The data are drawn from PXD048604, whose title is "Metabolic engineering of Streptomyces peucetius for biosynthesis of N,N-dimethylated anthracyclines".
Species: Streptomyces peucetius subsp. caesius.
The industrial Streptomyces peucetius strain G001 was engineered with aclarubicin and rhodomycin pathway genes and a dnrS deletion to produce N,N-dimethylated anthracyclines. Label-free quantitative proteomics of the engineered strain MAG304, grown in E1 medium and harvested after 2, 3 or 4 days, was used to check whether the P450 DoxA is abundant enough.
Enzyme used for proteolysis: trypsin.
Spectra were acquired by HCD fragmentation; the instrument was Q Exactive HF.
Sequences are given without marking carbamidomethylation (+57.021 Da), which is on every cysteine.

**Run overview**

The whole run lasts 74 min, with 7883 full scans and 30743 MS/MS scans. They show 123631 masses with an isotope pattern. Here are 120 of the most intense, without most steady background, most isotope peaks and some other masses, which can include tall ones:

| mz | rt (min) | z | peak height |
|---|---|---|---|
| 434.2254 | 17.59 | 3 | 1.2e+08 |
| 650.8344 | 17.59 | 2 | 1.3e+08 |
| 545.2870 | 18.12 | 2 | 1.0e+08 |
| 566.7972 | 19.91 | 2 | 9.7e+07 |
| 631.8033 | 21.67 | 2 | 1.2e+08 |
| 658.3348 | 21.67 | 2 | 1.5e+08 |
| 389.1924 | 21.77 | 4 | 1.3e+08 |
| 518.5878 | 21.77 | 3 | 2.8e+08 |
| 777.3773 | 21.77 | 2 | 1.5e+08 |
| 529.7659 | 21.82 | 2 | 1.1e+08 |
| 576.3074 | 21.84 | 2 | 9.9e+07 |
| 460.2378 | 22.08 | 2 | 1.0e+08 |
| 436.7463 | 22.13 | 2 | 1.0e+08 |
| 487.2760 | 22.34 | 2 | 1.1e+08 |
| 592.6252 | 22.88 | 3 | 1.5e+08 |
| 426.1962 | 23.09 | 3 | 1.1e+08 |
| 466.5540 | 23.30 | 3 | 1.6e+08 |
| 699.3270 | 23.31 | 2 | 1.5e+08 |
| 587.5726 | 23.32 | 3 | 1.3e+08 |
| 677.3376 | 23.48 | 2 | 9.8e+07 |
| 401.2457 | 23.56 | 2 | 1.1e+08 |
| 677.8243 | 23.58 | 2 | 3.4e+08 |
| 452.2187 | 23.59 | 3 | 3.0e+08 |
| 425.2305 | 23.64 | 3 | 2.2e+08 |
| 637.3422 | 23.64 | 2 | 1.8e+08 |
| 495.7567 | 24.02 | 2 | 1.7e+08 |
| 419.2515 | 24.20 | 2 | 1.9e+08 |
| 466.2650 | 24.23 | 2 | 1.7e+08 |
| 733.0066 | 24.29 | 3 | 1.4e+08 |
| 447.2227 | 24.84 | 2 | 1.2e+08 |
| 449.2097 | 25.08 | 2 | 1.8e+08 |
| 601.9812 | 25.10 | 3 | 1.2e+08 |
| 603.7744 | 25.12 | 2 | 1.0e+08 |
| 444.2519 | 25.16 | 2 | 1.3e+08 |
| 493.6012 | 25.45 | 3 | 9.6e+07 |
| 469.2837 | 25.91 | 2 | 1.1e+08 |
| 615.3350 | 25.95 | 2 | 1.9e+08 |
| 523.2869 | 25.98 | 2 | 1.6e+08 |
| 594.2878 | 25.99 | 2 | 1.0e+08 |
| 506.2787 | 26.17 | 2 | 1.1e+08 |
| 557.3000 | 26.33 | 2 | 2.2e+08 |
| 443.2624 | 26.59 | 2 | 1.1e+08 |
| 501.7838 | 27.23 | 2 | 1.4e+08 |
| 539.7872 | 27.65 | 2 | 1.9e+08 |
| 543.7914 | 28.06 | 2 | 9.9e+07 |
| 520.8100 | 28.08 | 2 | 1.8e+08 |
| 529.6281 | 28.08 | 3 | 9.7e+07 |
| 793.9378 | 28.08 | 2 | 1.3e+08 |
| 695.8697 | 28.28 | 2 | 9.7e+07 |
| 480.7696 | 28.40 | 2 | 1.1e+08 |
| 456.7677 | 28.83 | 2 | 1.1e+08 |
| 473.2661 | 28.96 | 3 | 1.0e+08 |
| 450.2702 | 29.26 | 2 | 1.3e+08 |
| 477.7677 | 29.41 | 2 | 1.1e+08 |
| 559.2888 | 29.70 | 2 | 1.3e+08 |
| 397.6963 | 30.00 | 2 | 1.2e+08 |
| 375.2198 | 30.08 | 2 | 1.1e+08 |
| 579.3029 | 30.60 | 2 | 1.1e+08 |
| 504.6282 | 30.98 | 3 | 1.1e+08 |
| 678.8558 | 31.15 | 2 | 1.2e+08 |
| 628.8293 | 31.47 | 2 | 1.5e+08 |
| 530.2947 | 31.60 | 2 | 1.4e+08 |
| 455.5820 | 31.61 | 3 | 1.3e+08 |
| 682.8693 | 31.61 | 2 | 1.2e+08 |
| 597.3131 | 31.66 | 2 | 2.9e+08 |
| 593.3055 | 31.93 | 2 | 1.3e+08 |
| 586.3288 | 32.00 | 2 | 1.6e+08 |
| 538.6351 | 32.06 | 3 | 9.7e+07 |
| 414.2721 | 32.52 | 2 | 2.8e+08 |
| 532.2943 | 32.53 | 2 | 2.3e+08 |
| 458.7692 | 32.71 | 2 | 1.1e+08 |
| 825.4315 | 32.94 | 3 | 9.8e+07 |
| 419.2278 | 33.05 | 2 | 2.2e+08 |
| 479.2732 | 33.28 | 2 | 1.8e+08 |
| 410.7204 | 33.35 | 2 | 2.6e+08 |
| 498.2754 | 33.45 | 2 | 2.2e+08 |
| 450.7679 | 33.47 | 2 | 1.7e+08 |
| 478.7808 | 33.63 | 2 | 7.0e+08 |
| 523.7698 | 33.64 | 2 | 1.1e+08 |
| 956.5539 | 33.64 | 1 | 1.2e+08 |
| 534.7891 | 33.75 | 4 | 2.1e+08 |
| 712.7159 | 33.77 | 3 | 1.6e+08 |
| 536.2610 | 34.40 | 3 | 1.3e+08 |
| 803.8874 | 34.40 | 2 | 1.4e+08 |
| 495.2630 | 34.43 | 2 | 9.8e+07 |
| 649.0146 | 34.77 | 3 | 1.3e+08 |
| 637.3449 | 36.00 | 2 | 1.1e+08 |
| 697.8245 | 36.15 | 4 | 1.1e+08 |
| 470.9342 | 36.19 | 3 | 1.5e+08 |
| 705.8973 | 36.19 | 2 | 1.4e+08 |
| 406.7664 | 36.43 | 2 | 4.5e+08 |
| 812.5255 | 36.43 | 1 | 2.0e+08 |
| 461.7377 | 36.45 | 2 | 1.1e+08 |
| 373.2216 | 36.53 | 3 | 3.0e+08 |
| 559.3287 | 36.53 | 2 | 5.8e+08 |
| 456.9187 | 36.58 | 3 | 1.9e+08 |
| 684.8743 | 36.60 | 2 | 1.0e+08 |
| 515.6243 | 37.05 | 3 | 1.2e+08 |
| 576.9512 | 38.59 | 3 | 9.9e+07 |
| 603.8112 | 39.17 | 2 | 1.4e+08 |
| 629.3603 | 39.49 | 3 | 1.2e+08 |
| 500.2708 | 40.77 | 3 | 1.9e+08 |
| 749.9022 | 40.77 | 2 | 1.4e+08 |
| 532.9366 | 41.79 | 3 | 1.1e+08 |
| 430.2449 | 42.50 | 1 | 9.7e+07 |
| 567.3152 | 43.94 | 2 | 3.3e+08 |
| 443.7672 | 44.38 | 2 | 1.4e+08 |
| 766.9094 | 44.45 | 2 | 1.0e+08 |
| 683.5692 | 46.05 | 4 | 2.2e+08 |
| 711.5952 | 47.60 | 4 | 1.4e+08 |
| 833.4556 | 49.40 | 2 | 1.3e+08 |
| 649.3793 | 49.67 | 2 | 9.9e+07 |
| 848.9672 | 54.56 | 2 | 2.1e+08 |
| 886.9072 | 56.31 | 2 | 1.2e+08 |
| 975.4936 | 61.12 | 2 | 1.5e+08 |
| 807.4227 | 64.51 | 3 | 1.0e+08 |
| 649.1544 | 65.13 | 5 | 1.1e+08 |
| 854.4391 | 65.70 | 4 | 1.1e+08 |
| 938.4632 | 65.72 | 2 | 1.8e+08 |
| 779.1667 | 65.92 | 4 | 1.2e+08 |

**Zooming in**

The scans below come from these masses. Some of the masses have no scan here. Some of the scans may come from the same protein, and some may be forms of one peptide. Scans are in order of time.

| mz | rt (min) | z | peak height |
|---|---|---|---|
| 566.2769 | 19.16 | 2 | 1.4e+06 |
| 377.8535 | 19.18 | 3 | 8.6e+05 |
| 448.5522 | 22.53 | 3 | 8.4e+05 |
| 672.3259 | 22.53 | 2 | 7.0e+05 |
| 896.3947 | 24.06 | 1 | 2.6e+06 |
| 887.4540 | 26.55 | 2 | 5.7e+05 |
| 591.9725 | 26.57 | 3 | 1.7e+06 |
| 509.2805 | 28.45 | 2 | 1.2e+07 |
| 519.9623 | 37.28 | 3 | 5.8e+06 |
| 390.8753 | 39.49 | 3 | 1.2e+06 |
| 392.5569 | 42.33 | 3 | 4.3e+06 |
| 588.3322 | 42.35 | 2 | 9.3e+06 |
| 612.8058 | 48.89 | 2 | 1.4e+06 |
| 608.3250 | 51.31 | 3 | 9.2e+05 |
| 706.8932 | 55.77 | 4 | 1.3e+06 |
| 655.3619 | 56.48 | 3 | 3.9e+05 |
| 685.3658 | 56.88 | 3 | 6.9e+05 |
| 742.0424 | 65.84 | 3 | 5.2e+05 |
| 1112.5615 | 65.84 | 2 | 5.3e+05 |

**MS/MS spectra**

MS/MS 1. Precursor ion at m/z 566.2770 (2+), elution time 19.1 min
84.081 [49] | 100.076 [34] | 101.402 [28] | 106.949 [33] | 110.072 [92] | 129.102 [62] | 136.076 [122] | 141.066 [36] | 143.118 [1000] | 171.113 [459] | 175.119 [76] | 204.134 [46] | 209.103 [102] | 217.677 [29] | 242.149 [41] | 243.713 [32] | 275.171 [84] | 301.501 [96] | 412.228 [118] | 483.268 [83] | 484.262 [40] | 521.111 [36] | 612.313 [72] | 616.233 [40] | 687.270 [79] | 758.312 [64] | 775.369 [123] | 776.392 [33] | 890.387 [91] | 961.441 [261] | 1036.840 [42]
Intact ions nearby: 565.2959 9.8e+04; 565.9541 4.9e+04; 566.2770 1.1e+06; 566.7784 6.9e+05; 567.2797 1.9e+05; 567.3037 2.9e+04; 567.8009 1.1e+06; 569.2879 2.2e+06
Labelled peaks:
143.118 → a2
171.113 → b2
961.441 → y9
775.369 → y7
136.076 → imm Y
412.228 → y4
209.103 → int AH
110.072 → imm H
890.387 → y8
275.171 → y3
483.268 → y5
612.313 → y6
129.102 → y1-H2O
84.081 → imm K-NH3
204.134 → y2
242.149 → b3
Top hit: AVADYEAHAGK, confident, 99%

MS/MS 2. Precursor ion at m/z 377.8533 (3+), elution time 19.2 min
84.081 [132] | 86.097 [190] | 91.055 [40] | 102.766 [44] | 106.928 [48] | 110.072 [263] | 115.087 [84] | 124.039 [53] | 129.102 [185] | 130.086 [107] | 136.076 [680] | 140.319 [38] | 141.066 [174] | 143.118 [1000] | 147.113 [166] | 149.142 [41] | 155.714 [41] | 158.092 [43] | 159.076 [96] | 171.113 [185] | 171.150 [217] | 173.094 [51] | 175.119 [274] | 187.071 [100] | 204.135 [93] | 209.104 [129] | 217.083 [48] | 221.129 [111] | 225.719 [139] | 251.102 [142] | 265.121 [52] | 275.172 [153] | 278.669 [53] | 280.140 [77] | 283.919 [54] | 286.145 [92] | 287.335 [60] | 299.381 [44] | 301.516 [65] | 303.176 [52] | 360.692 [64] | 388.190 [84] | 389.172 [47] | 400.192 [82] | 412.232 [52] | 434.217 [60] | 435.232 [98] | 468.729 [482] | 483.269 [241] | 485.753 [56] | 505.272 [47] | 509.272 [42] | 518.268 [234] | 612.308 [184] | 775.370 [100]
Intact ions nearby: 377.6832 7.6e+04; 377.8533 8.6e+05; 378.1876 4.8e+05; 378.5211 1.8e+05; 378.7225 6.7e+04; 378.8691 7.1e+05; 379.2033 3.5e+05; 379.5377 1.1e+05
Same neutral mass as scan 1, at another charge and at about the same time. Shared peaks include that scan's b2, y2, y3, y4, y5, y6 and y7.
Labelled peaks:
143.118 → a2
136.076 → imm Y
110.072 → imm H
483.269 → y5
171.113 → b2
129.102 → y1-H2O
612.308 → y6
147.113 → y1
275.172 → y3
84.081 → imm K-NH3
209.104 → int AH
130.086 → y1-NH3
775.370 → y7
187.071 → int AD
159.076 → int AD-CO
204.135 → y2
388.190 → y7²⁺
280.140 → int AHA
412.232 → y4
Top hit: AVADYEAHAGK, confident, 99%

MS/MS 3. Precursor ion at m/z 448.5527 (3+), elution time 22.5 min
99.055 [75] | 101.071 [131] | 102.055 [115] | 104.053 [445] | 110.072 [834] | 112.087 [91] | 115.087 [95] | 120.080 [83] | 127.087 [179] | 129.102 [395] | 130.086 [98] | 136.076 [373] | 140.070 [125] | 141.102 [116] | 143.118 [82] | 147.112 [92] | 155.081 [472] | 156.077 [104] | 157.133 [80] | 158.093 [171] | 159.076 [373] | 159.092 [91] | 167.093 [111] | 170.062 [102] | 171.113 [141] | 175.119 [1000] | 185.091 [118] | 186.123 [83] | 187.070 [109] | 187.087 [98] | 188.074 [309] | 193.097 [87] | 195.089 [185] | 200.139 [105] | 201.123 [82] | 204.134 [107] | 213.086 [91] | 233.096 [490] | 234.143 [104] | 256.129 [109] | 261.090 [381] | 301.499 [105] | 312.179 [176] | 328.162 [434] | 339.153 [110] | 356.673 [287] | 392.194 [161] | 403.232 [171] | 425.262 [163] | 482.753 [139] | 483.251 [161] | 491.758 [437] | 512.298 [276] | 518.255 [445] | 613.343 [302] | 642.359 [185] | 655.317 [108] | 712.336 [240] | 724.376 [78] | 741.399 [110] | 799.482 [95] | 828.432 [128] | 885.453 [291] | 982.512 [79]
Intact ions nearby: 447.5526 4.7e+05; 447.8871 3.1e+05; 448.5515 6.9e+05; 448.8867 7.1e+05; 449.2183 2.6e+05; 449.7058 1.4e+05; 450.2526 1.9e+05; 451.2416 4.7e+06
Labelled peaks:
175.119 → y1
110.072 → imm H
233.096 → a2
155.081 → int PG
104.053 → imm M
491.758 → y9²⁺
261.090 → b2
613.343 → y5
885.453 → y8
512.298 → y4
127.087 → int PG-CO
312.179 → y2
158.093 → y1-NH3
425.262 → y3
483.251 → y9-H2O²⁺ 13C
482.753 → y9-H2O²⁺
101.071 → imm Q
828.432 → y7
102.055 → imm E
741.399 → y6
256.129 → int TPG
112.087 → imm R-NH3
201.123 → int SL
982.512 → y9
724.376 → y6-NH3
Top hit: METPGSQTSLHR, confident, 99%
Source protein: ROK family transcriptional regulator (OGH68_29055, A0ABY6IDM1)

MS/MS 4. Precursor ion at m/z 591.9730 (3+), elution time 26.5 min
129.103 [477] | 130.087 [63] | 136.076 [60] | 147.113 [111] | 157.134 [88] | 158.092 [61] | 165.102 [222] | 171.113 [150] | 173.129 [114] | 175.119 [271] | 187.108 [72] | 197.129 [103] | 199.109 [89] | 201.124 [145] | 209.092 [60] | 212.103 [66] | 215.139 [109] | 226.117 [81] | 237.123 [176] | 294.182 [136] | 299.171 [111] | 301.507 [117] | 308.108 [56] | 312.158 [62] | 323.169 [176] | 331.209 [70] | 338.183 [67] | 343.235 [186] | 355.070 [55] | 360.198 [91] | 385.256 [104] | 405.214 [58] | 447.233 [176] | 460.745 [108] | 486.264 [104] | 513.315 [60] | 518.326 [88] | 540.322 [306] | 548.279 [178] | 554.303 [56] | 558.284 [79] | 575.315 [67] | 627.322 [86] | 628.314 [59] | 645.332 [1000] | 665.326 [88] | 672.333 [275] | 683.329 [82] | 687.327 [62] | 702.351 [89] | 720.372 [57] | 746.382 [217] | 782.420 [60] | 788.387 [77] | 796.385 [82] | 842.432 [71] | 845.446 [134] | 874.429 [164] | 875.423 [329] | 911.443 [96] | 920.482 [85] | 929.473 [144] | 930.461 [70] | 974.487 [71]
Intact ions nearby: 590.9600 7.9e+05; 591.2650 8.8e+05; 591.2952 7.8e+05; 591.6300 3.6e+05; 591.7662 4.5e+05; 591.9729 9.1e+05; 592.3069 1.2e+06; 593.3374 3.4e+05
Labelled peaks:
645.332 → y7
175.119 → y1
746.382 → y8
343.235 → a3
548.279 → y6
323.169 → y7²⁺
447.233 → y5
929.473 → b9
845.446 → y9
215.139 → a2
486.264 → b4
911.443 → b9-H2O
360.198 → y4
702.351 → y15²⁺
627.322 → y7-H2O
683.329 → b7-H2O
974.487 → y10
158.092 → y1-NH3
628.314 → y7-NH3
Top hit: ELKDGGTVEVTPTSAGGR, confident, 99%
Source protein: ROK family transcriptional regulator (OGH68_29055, A0ABY6IDM1)

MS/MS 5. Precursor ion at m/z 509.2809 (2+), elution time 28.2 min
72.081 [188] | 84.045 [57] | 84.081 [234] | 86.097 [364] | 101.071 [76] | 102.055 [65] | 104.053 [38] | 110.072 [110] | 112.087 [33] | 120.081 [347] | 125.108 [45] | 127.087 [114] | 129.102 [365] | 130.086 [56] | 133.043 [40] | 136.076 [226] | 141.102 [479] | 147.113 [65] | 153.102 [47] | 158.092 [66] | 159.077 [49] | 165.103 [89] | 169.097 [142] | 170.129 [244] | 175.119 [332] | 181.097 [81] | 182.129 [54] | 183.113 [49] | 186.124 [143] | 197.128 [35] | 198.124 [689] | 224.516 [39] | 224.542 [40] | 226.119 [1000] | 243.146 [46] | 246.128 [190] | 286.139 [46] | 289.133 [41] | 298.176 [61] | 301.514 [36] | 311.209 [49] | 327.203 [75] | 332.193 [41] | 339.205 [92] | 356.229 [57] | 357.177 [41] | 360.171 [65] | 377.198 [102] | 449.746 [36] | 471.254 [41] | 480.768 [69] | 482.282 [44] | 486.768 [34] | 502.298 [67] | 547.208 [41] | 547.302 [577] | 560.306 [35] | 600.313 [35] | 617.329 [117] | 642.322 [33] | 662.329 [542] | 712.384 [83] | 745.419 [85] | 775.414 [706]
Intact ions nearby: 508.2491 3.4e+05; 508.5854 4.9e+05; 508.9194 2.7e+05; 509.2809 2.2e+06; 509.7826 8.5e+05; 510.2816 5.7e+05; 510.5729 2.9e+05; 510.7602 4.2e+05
Labelled peaks:
226.119 → b3-NH3
775.414 → y6
662.329 → y5
86.097 → imm L/I
175.119 → y1
84.081 → imm K-NH3
186.124 → b2
169.097 → b2-NH3
339.205 → b4-NH3
480.768 → y8²⁺
158.092 → y1-NH3
102.055 → imm E
84.045 → imm E-H2O
356.229 → b4
243.146 → b3
112.087 → imm R-NH3
Top hit: GKGITAEWR, tentative, 45%; else none of these, tentative, 55%

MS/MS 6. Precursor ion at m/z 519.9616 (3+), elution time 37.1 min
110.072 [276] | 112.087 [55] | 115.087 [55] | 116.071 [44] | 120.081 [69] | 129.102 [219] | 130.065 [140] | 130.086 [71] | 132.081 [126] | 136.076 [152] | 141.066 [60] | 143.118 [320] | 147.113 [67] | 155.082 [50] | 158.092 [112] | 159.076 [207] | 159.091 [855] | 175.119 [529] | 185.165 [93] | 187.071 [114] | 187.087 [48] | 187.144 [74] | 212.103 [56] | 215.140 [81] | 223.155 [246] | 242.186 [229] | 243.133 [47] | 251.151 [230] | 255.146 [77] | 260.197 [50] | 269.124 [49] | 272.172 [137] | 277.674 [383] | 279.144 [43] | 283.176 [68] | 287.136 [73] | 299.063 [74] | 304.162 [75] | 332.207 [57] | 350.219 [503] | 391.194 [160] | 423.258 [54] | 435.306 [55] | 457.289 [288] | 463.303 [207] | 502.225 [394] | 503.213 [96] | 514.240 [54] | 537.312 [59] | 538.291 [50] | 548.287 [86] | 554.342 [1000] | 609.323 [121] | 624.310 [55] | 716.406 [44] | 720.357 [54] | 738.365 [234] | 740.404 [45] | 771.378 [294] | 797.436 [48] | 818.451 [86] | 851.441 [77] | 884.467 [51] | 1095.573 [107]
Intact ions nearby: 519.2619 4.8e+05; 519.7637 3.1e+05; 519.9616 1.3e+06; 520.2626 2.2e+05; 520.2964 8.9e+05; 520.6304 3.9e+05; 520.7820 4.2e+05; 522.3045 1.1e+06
Labelled peaks:
554.342 → y5
159.091 → imm W
175.119 → y1
350.219 → b3
277.674 → y5²⁺
457.289 → y4
110.072 → imm H
223.155 → int IH-CO
251.151 → int IH
463.303 → b4
272.172 → y2
158.092 → y1-NH3
1095.573 → y10
185.165 → a2
548.287 → y10²⁺
818.451 → b8
255.146 → y2-NH3
283.176 → int PGK
537.312 → y5-NH3
332.207 → b3-H2O
212.103 → int PN
112.087 → imm R-NH3
435.306 → a4
884.467 → y8
155.082 → int PG
797.436 → y7
Top hit: VIHIPNSGWPGKPR, confident, 99%
Source protein: Glycosyltransferase (OGH68_11745, A0ABY6I7Y7)

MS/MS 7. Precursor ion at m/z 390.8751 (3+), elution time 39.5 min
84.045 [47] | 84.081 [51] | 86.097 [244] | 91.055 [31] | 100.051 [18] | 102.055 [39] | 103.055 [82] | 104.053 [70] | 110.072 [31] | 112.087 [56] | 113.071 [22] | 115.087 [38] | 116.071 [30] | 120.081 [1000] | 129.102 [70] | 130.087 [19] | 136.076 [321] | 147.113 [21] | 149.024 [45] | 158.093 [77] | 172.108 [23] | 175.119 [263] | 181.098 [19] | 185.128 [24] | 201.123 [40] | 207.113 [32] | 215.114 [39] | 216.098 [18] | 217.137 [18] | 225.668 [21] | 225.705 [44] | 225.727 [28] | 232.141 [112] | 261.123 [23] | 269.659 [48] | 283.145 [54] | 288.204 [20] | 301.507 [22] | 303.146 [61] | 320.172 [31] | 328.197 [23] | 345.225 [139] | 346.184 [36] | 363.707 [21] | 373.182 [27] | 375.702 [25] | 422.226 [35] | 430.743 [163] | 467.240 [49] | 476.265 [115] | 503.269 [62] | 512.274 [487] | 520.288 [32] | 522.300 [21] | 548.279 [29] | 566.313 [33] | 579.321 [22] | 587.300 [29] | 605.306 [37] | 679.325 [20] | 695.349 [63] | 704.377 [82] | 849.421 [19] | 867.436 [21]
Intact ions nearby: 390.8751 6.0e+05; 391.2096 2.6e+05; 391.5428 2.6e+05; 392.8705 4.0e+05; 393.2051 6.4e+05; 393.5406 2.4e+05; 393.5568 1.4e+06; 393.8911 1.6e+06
Labelled peaks:
120.081 → imm F
512.274 → y8²⁺
136.076 → imm Y
175.119 → y1
86.097 → imm L/I
430.743 → y7²⁺
345.225 → y3
476.265 → y4
232.141 → y2
704.377 → y6
158.093 → y1-NH3
104.053 → imm M
695.349 → b5
503.269 → y8-H2O²⁺
112.087 → imm R-NH3
283.145 → a2
467.240 → b3
84.045 → imm E-H2O
102.055 → imm E
215.114 → y2-NH3
605.306 → y5
422.226 → y7-NH3²⁺
566.313 → b4
320.172 → int YR
587.300 → y5-H2O
328.197 → y3-NH3
Top hit: FYRVEMLGR, confident, 99%
Source protein: Glycosyltransferase (OGH68_11745, A0ABY6I7Y7)

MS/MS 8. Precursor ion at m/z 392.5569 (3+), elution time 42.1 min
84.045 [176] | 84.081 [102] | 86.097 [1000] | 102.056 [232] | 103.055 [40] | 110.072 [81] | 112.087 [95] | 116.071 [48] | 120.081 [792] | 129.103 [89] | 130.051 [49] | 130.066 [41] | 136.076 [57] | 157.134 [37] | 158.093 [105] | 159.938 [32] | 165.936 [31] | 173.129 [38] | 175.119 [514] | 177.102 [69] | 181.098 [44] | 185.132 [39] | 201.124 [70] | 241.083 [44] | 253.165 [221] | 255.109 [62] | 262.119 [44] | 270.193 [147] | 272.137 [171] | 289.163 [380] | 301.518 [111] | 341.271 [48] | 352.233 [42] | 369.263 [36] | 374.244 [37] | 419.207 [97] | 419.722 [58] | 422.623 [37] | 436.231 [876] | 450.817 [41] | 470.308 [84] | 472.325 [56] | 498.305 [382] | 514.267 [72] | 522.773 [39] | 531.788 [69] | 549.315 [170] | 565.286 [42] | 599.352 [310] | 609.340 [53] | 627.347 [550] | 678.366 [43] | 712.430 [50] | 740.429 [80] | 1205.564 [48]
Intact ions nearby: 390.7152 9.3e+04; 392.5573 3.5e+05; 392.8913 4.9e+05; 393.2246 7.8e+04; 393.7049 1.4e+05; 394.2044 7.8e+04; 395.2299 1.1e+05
Labelled peaks:
86.097 → imm L/I
436.231 → y3
120.081 → imm F
627.347 → b5
175.119 → y1
498.305 → b4
289.163 → y2
599.352 → a5
102.056 → imm E
253.165 → b2-NH3
84.045 → imm E-H2O
272.137 → y2-NH3
549.315 → y4
270.193 → b2
158.093 → y1-NH3
419.207 → y3-NH3
112.087 → imm R-NH3
470.308 → a4
740.429 → b6
514.267 → int RVEE
531.788 → y8²⁺
609.340 → b5-H2O
341.271 → a3
262.119 → int FN
352.233 → b3-NH3
185.132 → b3²⁺
369.263 → b3
Top hit: IRVEELFNR, confident, 99%

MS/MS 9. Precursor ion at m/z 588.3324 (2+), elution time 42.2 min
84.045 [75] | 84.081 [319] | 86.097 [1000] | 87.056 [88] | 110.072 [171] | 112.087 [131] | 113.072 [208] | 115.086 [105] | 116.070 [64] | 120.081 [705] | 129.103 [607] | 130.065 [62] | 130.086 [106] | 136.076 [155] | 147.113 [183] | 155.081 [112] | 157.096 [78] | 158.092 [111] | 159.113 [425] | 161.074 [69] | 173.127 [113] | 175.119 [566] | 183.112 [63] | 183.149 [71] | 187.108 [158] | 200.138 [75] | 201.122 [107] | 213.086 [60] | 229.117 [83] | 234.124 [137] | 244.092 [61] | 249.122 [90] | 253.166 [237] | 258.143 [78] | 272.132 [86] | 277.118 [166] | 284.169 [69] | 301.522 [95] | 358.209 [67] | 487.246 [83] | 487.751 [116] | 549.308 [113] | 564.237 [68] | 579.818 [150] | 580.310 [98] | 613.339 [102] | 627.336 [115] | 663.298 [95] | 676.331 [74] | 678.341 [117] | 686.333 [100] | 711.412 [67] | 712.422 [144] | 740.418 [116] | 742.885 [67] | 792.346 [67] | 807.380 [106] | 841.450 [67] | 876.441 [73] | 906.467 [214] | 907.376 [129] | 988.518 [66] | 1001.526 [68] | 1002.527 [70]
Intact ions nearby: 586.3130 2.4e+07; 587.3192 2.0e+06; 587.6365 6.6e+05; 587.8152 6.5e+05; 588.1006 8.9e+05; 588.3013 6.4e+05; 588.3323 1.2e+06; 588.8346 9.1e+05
The same neutral mass as scan 8, in a different charge state and at about the same time. Recurring here: that scan's b5, b6, y1 and y4.
Labelled peaks:
86.097 → imm L/I
120.081 → imm F
175.119 → y1
253.166 → b2-NH3
906.467 → y7
579.818 → parent-NH3²⁺
712.422 → a6
112.087 → imm R-NH3
678.341 → y5
740.418 → b6
627.336 → b5
549.308 → y4
158.092 → y1-NH3
807.380 → y6
87.056 → imm N
272.132 → y2-NH3
84.045 → imm E-H2O
1002.527 → b8 13C
1001.526 → b8
Top hit: IRVEELFNR, confident, 99%

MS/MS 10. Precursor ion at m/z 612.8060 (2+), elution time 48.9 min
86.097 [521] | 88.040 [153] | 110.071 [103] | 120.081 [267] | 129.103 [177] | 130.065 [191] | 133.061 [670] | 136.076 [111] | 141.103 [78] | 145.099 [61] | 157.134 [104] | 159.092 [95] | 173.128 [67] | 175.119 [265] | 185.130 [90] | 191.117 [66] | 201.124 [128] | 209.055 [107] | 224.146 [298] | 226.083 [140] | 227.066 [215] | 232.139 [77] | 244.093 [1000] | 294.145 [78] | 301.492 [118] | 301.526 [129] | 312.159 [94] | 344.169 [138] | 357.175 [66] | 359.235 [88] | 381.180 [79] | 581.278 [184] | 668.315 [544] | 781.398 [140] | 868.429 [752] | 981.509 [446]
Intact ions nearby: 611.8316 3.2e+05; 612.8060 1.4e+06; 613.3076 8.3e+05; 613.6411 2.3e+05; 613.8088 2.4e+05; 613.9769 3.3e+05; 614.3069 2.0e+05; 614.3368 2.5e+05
Labelled peaks:
244.093 → b2
868.429 → y7
668.315 → y5
86.097 → imm L/I
981.509 → y8
175.119 → y1
227.066 → b2-NH3
581.278 → y4
88.040 → a1
781.398 → y6
226.083 → b2-H2O
344.169 → y2-NH3
201.124 → int LS
136.076 → imm Y
159.092 → imm W
173.128 → int LS-CO
357.175 → b3
Top hit: DQLSISGYWR, confident, 99%

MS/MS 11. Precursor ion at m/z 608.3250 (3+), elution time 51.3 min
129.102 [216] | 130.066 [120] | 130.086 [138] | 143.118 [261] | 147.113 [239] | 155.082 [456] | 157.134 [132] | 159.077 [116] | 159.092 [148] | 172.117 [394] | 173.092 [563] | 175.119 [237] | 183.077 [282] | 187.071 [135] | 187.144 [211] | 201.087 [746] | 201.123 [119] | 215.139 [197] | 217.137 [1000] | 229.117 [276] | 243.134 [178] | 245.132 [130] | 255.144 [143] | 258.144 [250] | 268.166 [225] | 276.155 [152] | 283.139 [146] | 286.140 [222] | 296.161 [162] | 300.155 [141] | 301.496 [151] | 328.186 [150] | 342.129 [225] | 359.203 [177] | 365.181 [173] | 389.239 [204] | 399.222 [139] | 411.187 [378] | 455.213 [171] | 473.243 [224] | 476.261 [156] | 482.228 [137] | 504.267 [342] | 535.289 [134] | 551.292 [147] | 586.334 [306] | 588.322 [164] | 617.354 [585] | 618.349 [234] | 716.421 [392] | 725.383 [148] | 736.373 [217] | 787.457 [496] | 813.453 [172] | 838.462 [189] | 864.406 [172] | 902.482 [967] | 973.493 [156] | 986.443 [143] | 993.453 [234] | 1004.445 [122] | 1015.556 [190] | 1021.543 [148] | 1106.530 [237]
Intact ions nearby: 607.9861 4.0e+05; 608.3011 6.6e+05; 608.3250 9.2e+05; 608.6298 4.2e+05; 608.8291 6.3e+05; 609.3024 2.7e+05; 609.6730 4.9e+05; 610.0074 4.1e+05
Labelled peaks:
586.334 → y5
175.119 → y1
473.243 → y4
736.373 → b8
359.203 → y3
813.453 → y7
973.493 → y8
276.155 → b6²⁺
551.292 → b6
Top hit: HIGSGVANLCNLLNPSR selected as M+1, leaning, 75%; else none of these, doubtful, 25%
Source protein: ROK family transcriptional regulator (OGH68_29055, A0ABY6IDM1), if the peptide is right

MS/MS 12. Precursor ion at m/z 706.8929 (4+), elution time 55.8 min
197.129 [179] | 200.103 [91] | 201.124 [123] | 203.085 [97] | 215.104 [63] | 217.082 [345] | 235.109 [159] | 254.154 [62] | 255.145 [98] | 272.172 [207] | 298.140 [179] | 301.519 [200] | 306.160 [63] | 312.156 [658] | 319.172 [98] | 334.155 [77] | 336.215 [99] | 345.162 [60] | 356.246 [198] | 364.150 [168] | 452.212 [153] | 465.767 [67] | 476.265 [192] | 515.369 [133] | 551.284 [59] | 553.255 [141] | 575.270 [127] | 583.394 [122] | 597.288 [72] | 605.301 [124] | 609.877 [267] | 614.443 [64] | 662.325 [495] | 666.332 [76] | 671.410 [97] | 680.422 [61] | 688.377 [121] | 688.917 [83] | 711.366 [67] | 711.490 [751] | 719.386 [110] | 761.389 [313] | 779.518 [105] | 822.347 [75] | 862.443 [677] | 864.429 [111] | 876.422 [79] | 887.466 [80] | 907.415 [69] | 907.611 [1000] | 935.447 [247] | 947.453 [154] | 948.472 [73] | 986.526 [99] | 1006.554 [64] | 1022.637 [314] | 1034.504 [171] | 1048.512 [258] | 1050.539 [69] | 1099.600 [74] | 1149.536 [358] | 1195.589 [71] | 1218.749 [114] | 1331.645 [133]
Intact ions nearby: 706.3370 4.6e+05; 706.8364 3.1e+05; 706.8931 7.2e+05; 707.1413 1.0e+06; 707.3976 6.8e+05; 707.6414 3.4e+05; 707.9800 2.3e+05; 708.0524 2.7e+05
Labelled peaks:
907.611 → y8
711.490 → y6
312.156 → int PVD
1149.536 → b12
1022.637 → y9
609.877 → y11²⁺
1048.512 → b22-H2O²⁺
935.447 → b10
356.246 → y6²⁺
197.129 → int PV
1034.504 → b11
553.255 → b6
515.369 → y4
1331.645 → b14-H2O
575.270 → b12²⁺
201.124 → int LS
1218.749 → y11
203.085 → b2
688.917 → y13²⁺
666.332 → b14-H2O²⁺
822.347 → b9
597.288 → int PDGIVD
614.443 → y5
215.104 → int VD
345.162 → b4
Top hit: AMAAAHPDGIVDLSVGTPVDPVPVVIRK, confident, 99%

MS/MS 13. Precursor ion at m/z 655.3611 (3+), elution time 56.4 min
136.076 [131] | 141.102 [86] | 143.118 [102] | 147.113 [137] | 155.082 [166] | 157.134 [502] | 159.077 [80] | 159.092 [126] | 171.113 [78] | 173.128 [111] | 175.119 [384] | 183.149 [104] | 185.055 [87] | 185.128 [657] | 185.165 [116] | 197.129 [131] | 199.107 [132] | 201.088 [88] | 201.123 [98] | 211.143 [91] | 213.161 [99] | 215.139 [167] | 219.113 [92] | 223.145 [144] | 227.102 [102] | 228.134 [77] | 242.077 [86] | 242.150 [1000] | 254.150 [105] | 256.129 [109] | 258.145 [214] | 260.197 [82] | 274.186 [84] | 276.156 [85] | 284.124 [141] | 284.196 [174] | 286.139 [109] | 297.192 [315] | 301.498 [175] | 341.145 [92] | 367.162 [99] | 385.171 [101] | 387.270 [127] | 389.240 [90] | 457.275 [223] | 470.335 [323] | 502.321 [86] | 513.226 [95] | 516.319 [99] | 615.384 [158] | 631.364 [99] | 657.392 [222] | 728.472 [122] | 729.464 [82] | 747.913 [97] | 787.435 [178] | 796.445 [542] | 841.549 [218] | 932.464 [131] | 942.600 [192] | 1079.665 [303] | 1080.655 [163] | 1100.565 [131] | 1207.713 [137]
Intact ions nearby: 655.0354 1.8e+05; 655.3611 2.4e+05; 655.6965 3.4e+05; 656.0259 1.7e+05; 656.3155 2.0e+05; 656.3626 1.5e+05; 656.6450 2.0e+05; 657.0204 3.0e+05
Labelled peaks:
242.150 → b3
185.128 → b2
796.445 → y14²⁺
157.134 → a2
175.119 → y1
1079.665 → y9
841.549 → y7
942.600 → y8
787.435 → y14-H2O²⁺
215.139 → int TL
155.082 → int PG
615.384 → y5
1207.713 → y10
197.129 → int TL-H2O
387.270 → y3
728.472 → y6
185.165 → int LV-CO
256.129 → int PGT
385.171 → int PGTE
516.319 → y4
213.161 → int LV
747.913 → y13²⁺
274.186 → y2
159.077 → int GT
Top hit: LAGMPGTEQHTLLVELVR, confident, 99%
Another precursor seems to contribute: GSASFAETNPADWELLEK [z=3] - y1 147.113, y2 276.156, y3 389.240, y4 502.321, y5 631.364, y9 1100.565

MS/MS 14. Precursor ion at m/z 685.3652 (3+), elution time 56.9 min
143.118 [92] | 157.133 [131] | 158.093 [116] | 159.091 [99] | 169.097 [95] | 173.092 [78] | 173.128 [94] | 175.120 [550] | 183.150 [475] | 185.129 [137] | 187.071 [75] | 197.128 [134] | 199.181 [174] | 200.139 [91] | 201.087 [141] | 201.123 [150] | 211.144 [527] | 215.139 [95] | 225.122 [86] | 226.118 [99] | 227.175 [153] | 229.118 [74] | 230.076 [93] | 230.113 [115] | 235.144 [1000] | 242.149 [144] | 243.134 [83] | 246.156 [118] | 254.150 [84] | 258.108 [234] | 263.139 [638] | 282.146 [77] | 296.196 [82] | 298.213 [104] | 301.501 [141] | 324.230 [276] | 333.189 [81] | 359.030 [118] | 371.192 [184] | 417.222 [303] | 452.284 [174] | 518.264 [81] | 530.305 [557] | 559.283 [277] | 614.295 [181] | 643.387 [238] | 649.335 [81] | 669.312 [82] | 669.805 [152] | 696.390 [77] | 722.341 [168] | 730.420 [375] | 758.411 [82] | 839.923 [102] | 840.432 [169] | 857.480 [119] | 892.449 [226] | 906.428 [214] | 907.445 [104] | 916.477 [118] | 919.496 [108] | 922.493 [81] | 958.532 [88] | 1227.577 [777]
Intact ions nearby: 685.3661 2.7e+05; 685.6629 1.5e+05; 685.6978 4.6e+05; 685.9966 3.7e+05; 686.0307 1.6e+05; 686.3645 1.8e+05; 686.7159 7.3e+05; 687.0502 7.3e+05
Labelled peaks:
235.144 → a2
1227.577 → y11
263.139 → b2
175.120 → y1
324.230 → int LPL
258.108 → int GAE
906.428 → y8
371.192 → int GAEL
614.295 → y11²⁺
452.284 → int PLLQ
840.432 → y15²⁺ 13C
669.805 → y12-NH3²⁺
158.093 → y1-NH3
839.923 → y15²⁺
669.312 → y12-H2O²⁺
649.335 → y5
Top hit: YVLPLLQPSHGAELTMER, fairly confident, 90%
Source protein: ROK family transcriptional regulator (OGH68_29055, A0ABY6IDM1)

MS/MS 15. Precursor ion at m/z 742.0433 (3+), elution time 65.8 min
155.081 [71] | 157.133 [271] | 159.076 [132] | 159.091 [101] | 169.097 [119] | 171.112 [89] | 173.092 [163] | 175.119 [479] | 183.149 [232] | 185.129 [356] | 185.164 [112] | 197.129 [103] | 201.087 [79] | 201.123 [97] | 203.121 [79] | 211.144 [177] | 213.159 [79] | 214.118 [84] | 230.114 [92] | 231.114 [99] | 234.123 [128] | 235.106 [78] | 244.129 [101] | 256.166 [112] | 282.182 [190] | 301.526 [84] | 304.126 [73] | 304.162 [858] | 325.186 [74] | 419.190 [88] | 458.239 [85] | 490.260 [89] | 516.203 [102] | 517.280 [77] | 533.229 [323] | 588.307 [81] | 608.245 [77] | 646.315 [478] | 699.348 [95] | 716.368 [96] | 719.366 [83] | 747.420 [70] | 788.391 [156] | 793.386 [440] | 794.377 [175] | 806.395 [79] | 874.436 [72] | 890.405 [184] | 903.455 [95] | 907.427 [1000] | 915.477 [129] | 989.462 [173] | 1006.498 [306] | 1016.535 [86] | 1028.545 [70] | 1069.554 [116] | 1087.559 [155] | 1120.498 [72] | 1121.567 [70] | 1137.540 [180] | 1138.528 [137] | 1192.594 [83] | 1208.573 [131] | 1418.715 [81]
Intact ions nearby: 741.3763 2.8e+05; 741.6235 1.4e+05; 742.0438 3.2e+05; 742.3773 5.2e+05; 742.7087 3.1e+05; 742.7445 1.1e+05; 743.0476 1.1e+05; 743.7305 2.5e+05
Labelled peaks:
907.427 → y7
304.162 → y2
175.119 → y1
646.315 → y5
793.386 → y6
185.129 → b2
533.229 → y4
1006.498 → y8
157.133 → a2
183.149 → int PL-CO
282.182 → int PLA
890.405 → y7-NH3
1137.540 → y9
211.144 → int PL
989.462 → y8-NH3
788.391 → b8-H2O
1087.559 → b11
159.076 → int AS
1208.573 → y10
1069.554 → b11-H2O
256.166 → b3
516.203 → y4-NH3
231.114 → int MV
903.455 → b9
230.114 → int TQ
490.260 → b5
419.190 → y3
1016.535 → b10
214.118 → int VN
719.366 → b7
1418.715 → y12
806.395 → b8
203.121 → int MV-CO
235.106 → int SF
325.186 → b4-H2O
1120.498 → y9-NH3
Top hit: LAASFTQSPLAMVNFINDER, confident, 99%
Source protein: GAF domain-containing protein (OGH68_34510, A0ABY6IH57)

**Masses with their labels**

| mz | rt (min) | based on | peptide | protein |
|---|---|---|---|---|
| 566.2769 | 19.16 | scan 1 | AVADYEAHAGK | - |
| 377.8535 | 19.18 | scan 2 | AVADYEAHAGK | - |
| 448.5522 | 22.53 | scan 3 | METPGSQTSLHR | ROK family transcriptional regulator (A0ABY6IDM1) |
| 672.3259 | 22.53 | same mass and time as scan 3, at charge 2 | METPGSQTSLHR | ROK family transcriptional regulator (A0ABY6IDM1) |
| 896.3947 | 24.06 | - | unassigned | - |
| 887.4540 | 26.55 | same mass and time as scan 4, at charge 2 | ELKDGGTVEVTPTSAGGR | ROK family transcriptional regulator (A0ABY6IDM1) |
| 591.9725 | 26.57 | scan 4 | ELKDGGTVEVTPTSAGGR | ROK family transcriptional regulator (A0ABY6IDM1) |
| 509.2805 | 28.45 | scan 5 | GKGITAEWR (only a guess) | - |
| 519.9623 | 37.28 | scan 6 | VIHIPNSGWPGKPR | Glycosyltransferase (A0ABY6I7Y7) |
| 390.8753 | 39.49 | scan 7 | FYRVEMLGR | Glycosyltransferase (A0ABY6I7Y7) |
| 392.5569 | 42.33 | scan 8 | IRVEELFNR | - |
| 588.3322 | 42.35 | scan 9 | IRVEELFNR | - |
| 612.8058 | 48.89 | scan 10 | DQLSISGYWR | - |
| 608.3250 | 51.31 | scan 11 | HIGSGVANLCNLLNPSR selected as M+1 (uncertain) | ROK family transcriptional regulator (A0ABY6IDM1), if the peptide is right |
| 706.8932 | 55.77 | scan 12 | AMAAAHPDGIVDLSVGTPVDPVPVVIRK | - |
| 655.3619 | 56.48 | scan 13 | LAGMPGTEQHTLLVELVR | - |
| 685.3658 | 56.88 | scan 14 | YVLPLLQPSHGAELTMER | ROK family transcriptional regulator (A0ABY6IDM1) |
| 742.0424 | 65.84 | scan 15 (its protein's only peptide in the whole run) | LAASFTQSPLAMVNFINDER | GAF domain-containing protein (A0ABY6IH57) (rests on one peptide) |
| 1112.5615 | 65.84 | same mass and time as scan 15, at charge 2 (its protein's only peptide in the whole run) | LAASFTQSPLAMVNFINDER | GAF domain-containing protein (A0ABY6IH57) (rests on one peptide) |

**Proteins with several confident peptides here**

- Scans 3, 4 and 14: 3 peptides of ROK family transcriptional regulator (OGH68_29055, A0ABY6IDM1). These scans cover residues 1-12, 50-67 and 268-285 of its 402 residues. Scan 11 may belong here too.
- Scans 6 and 7: 2 peptides of Glycosyltransferase (OGH68_11745, A0ABY6I7Y7). These scans cover residues 64-77 and 251-259 of its 691 residues.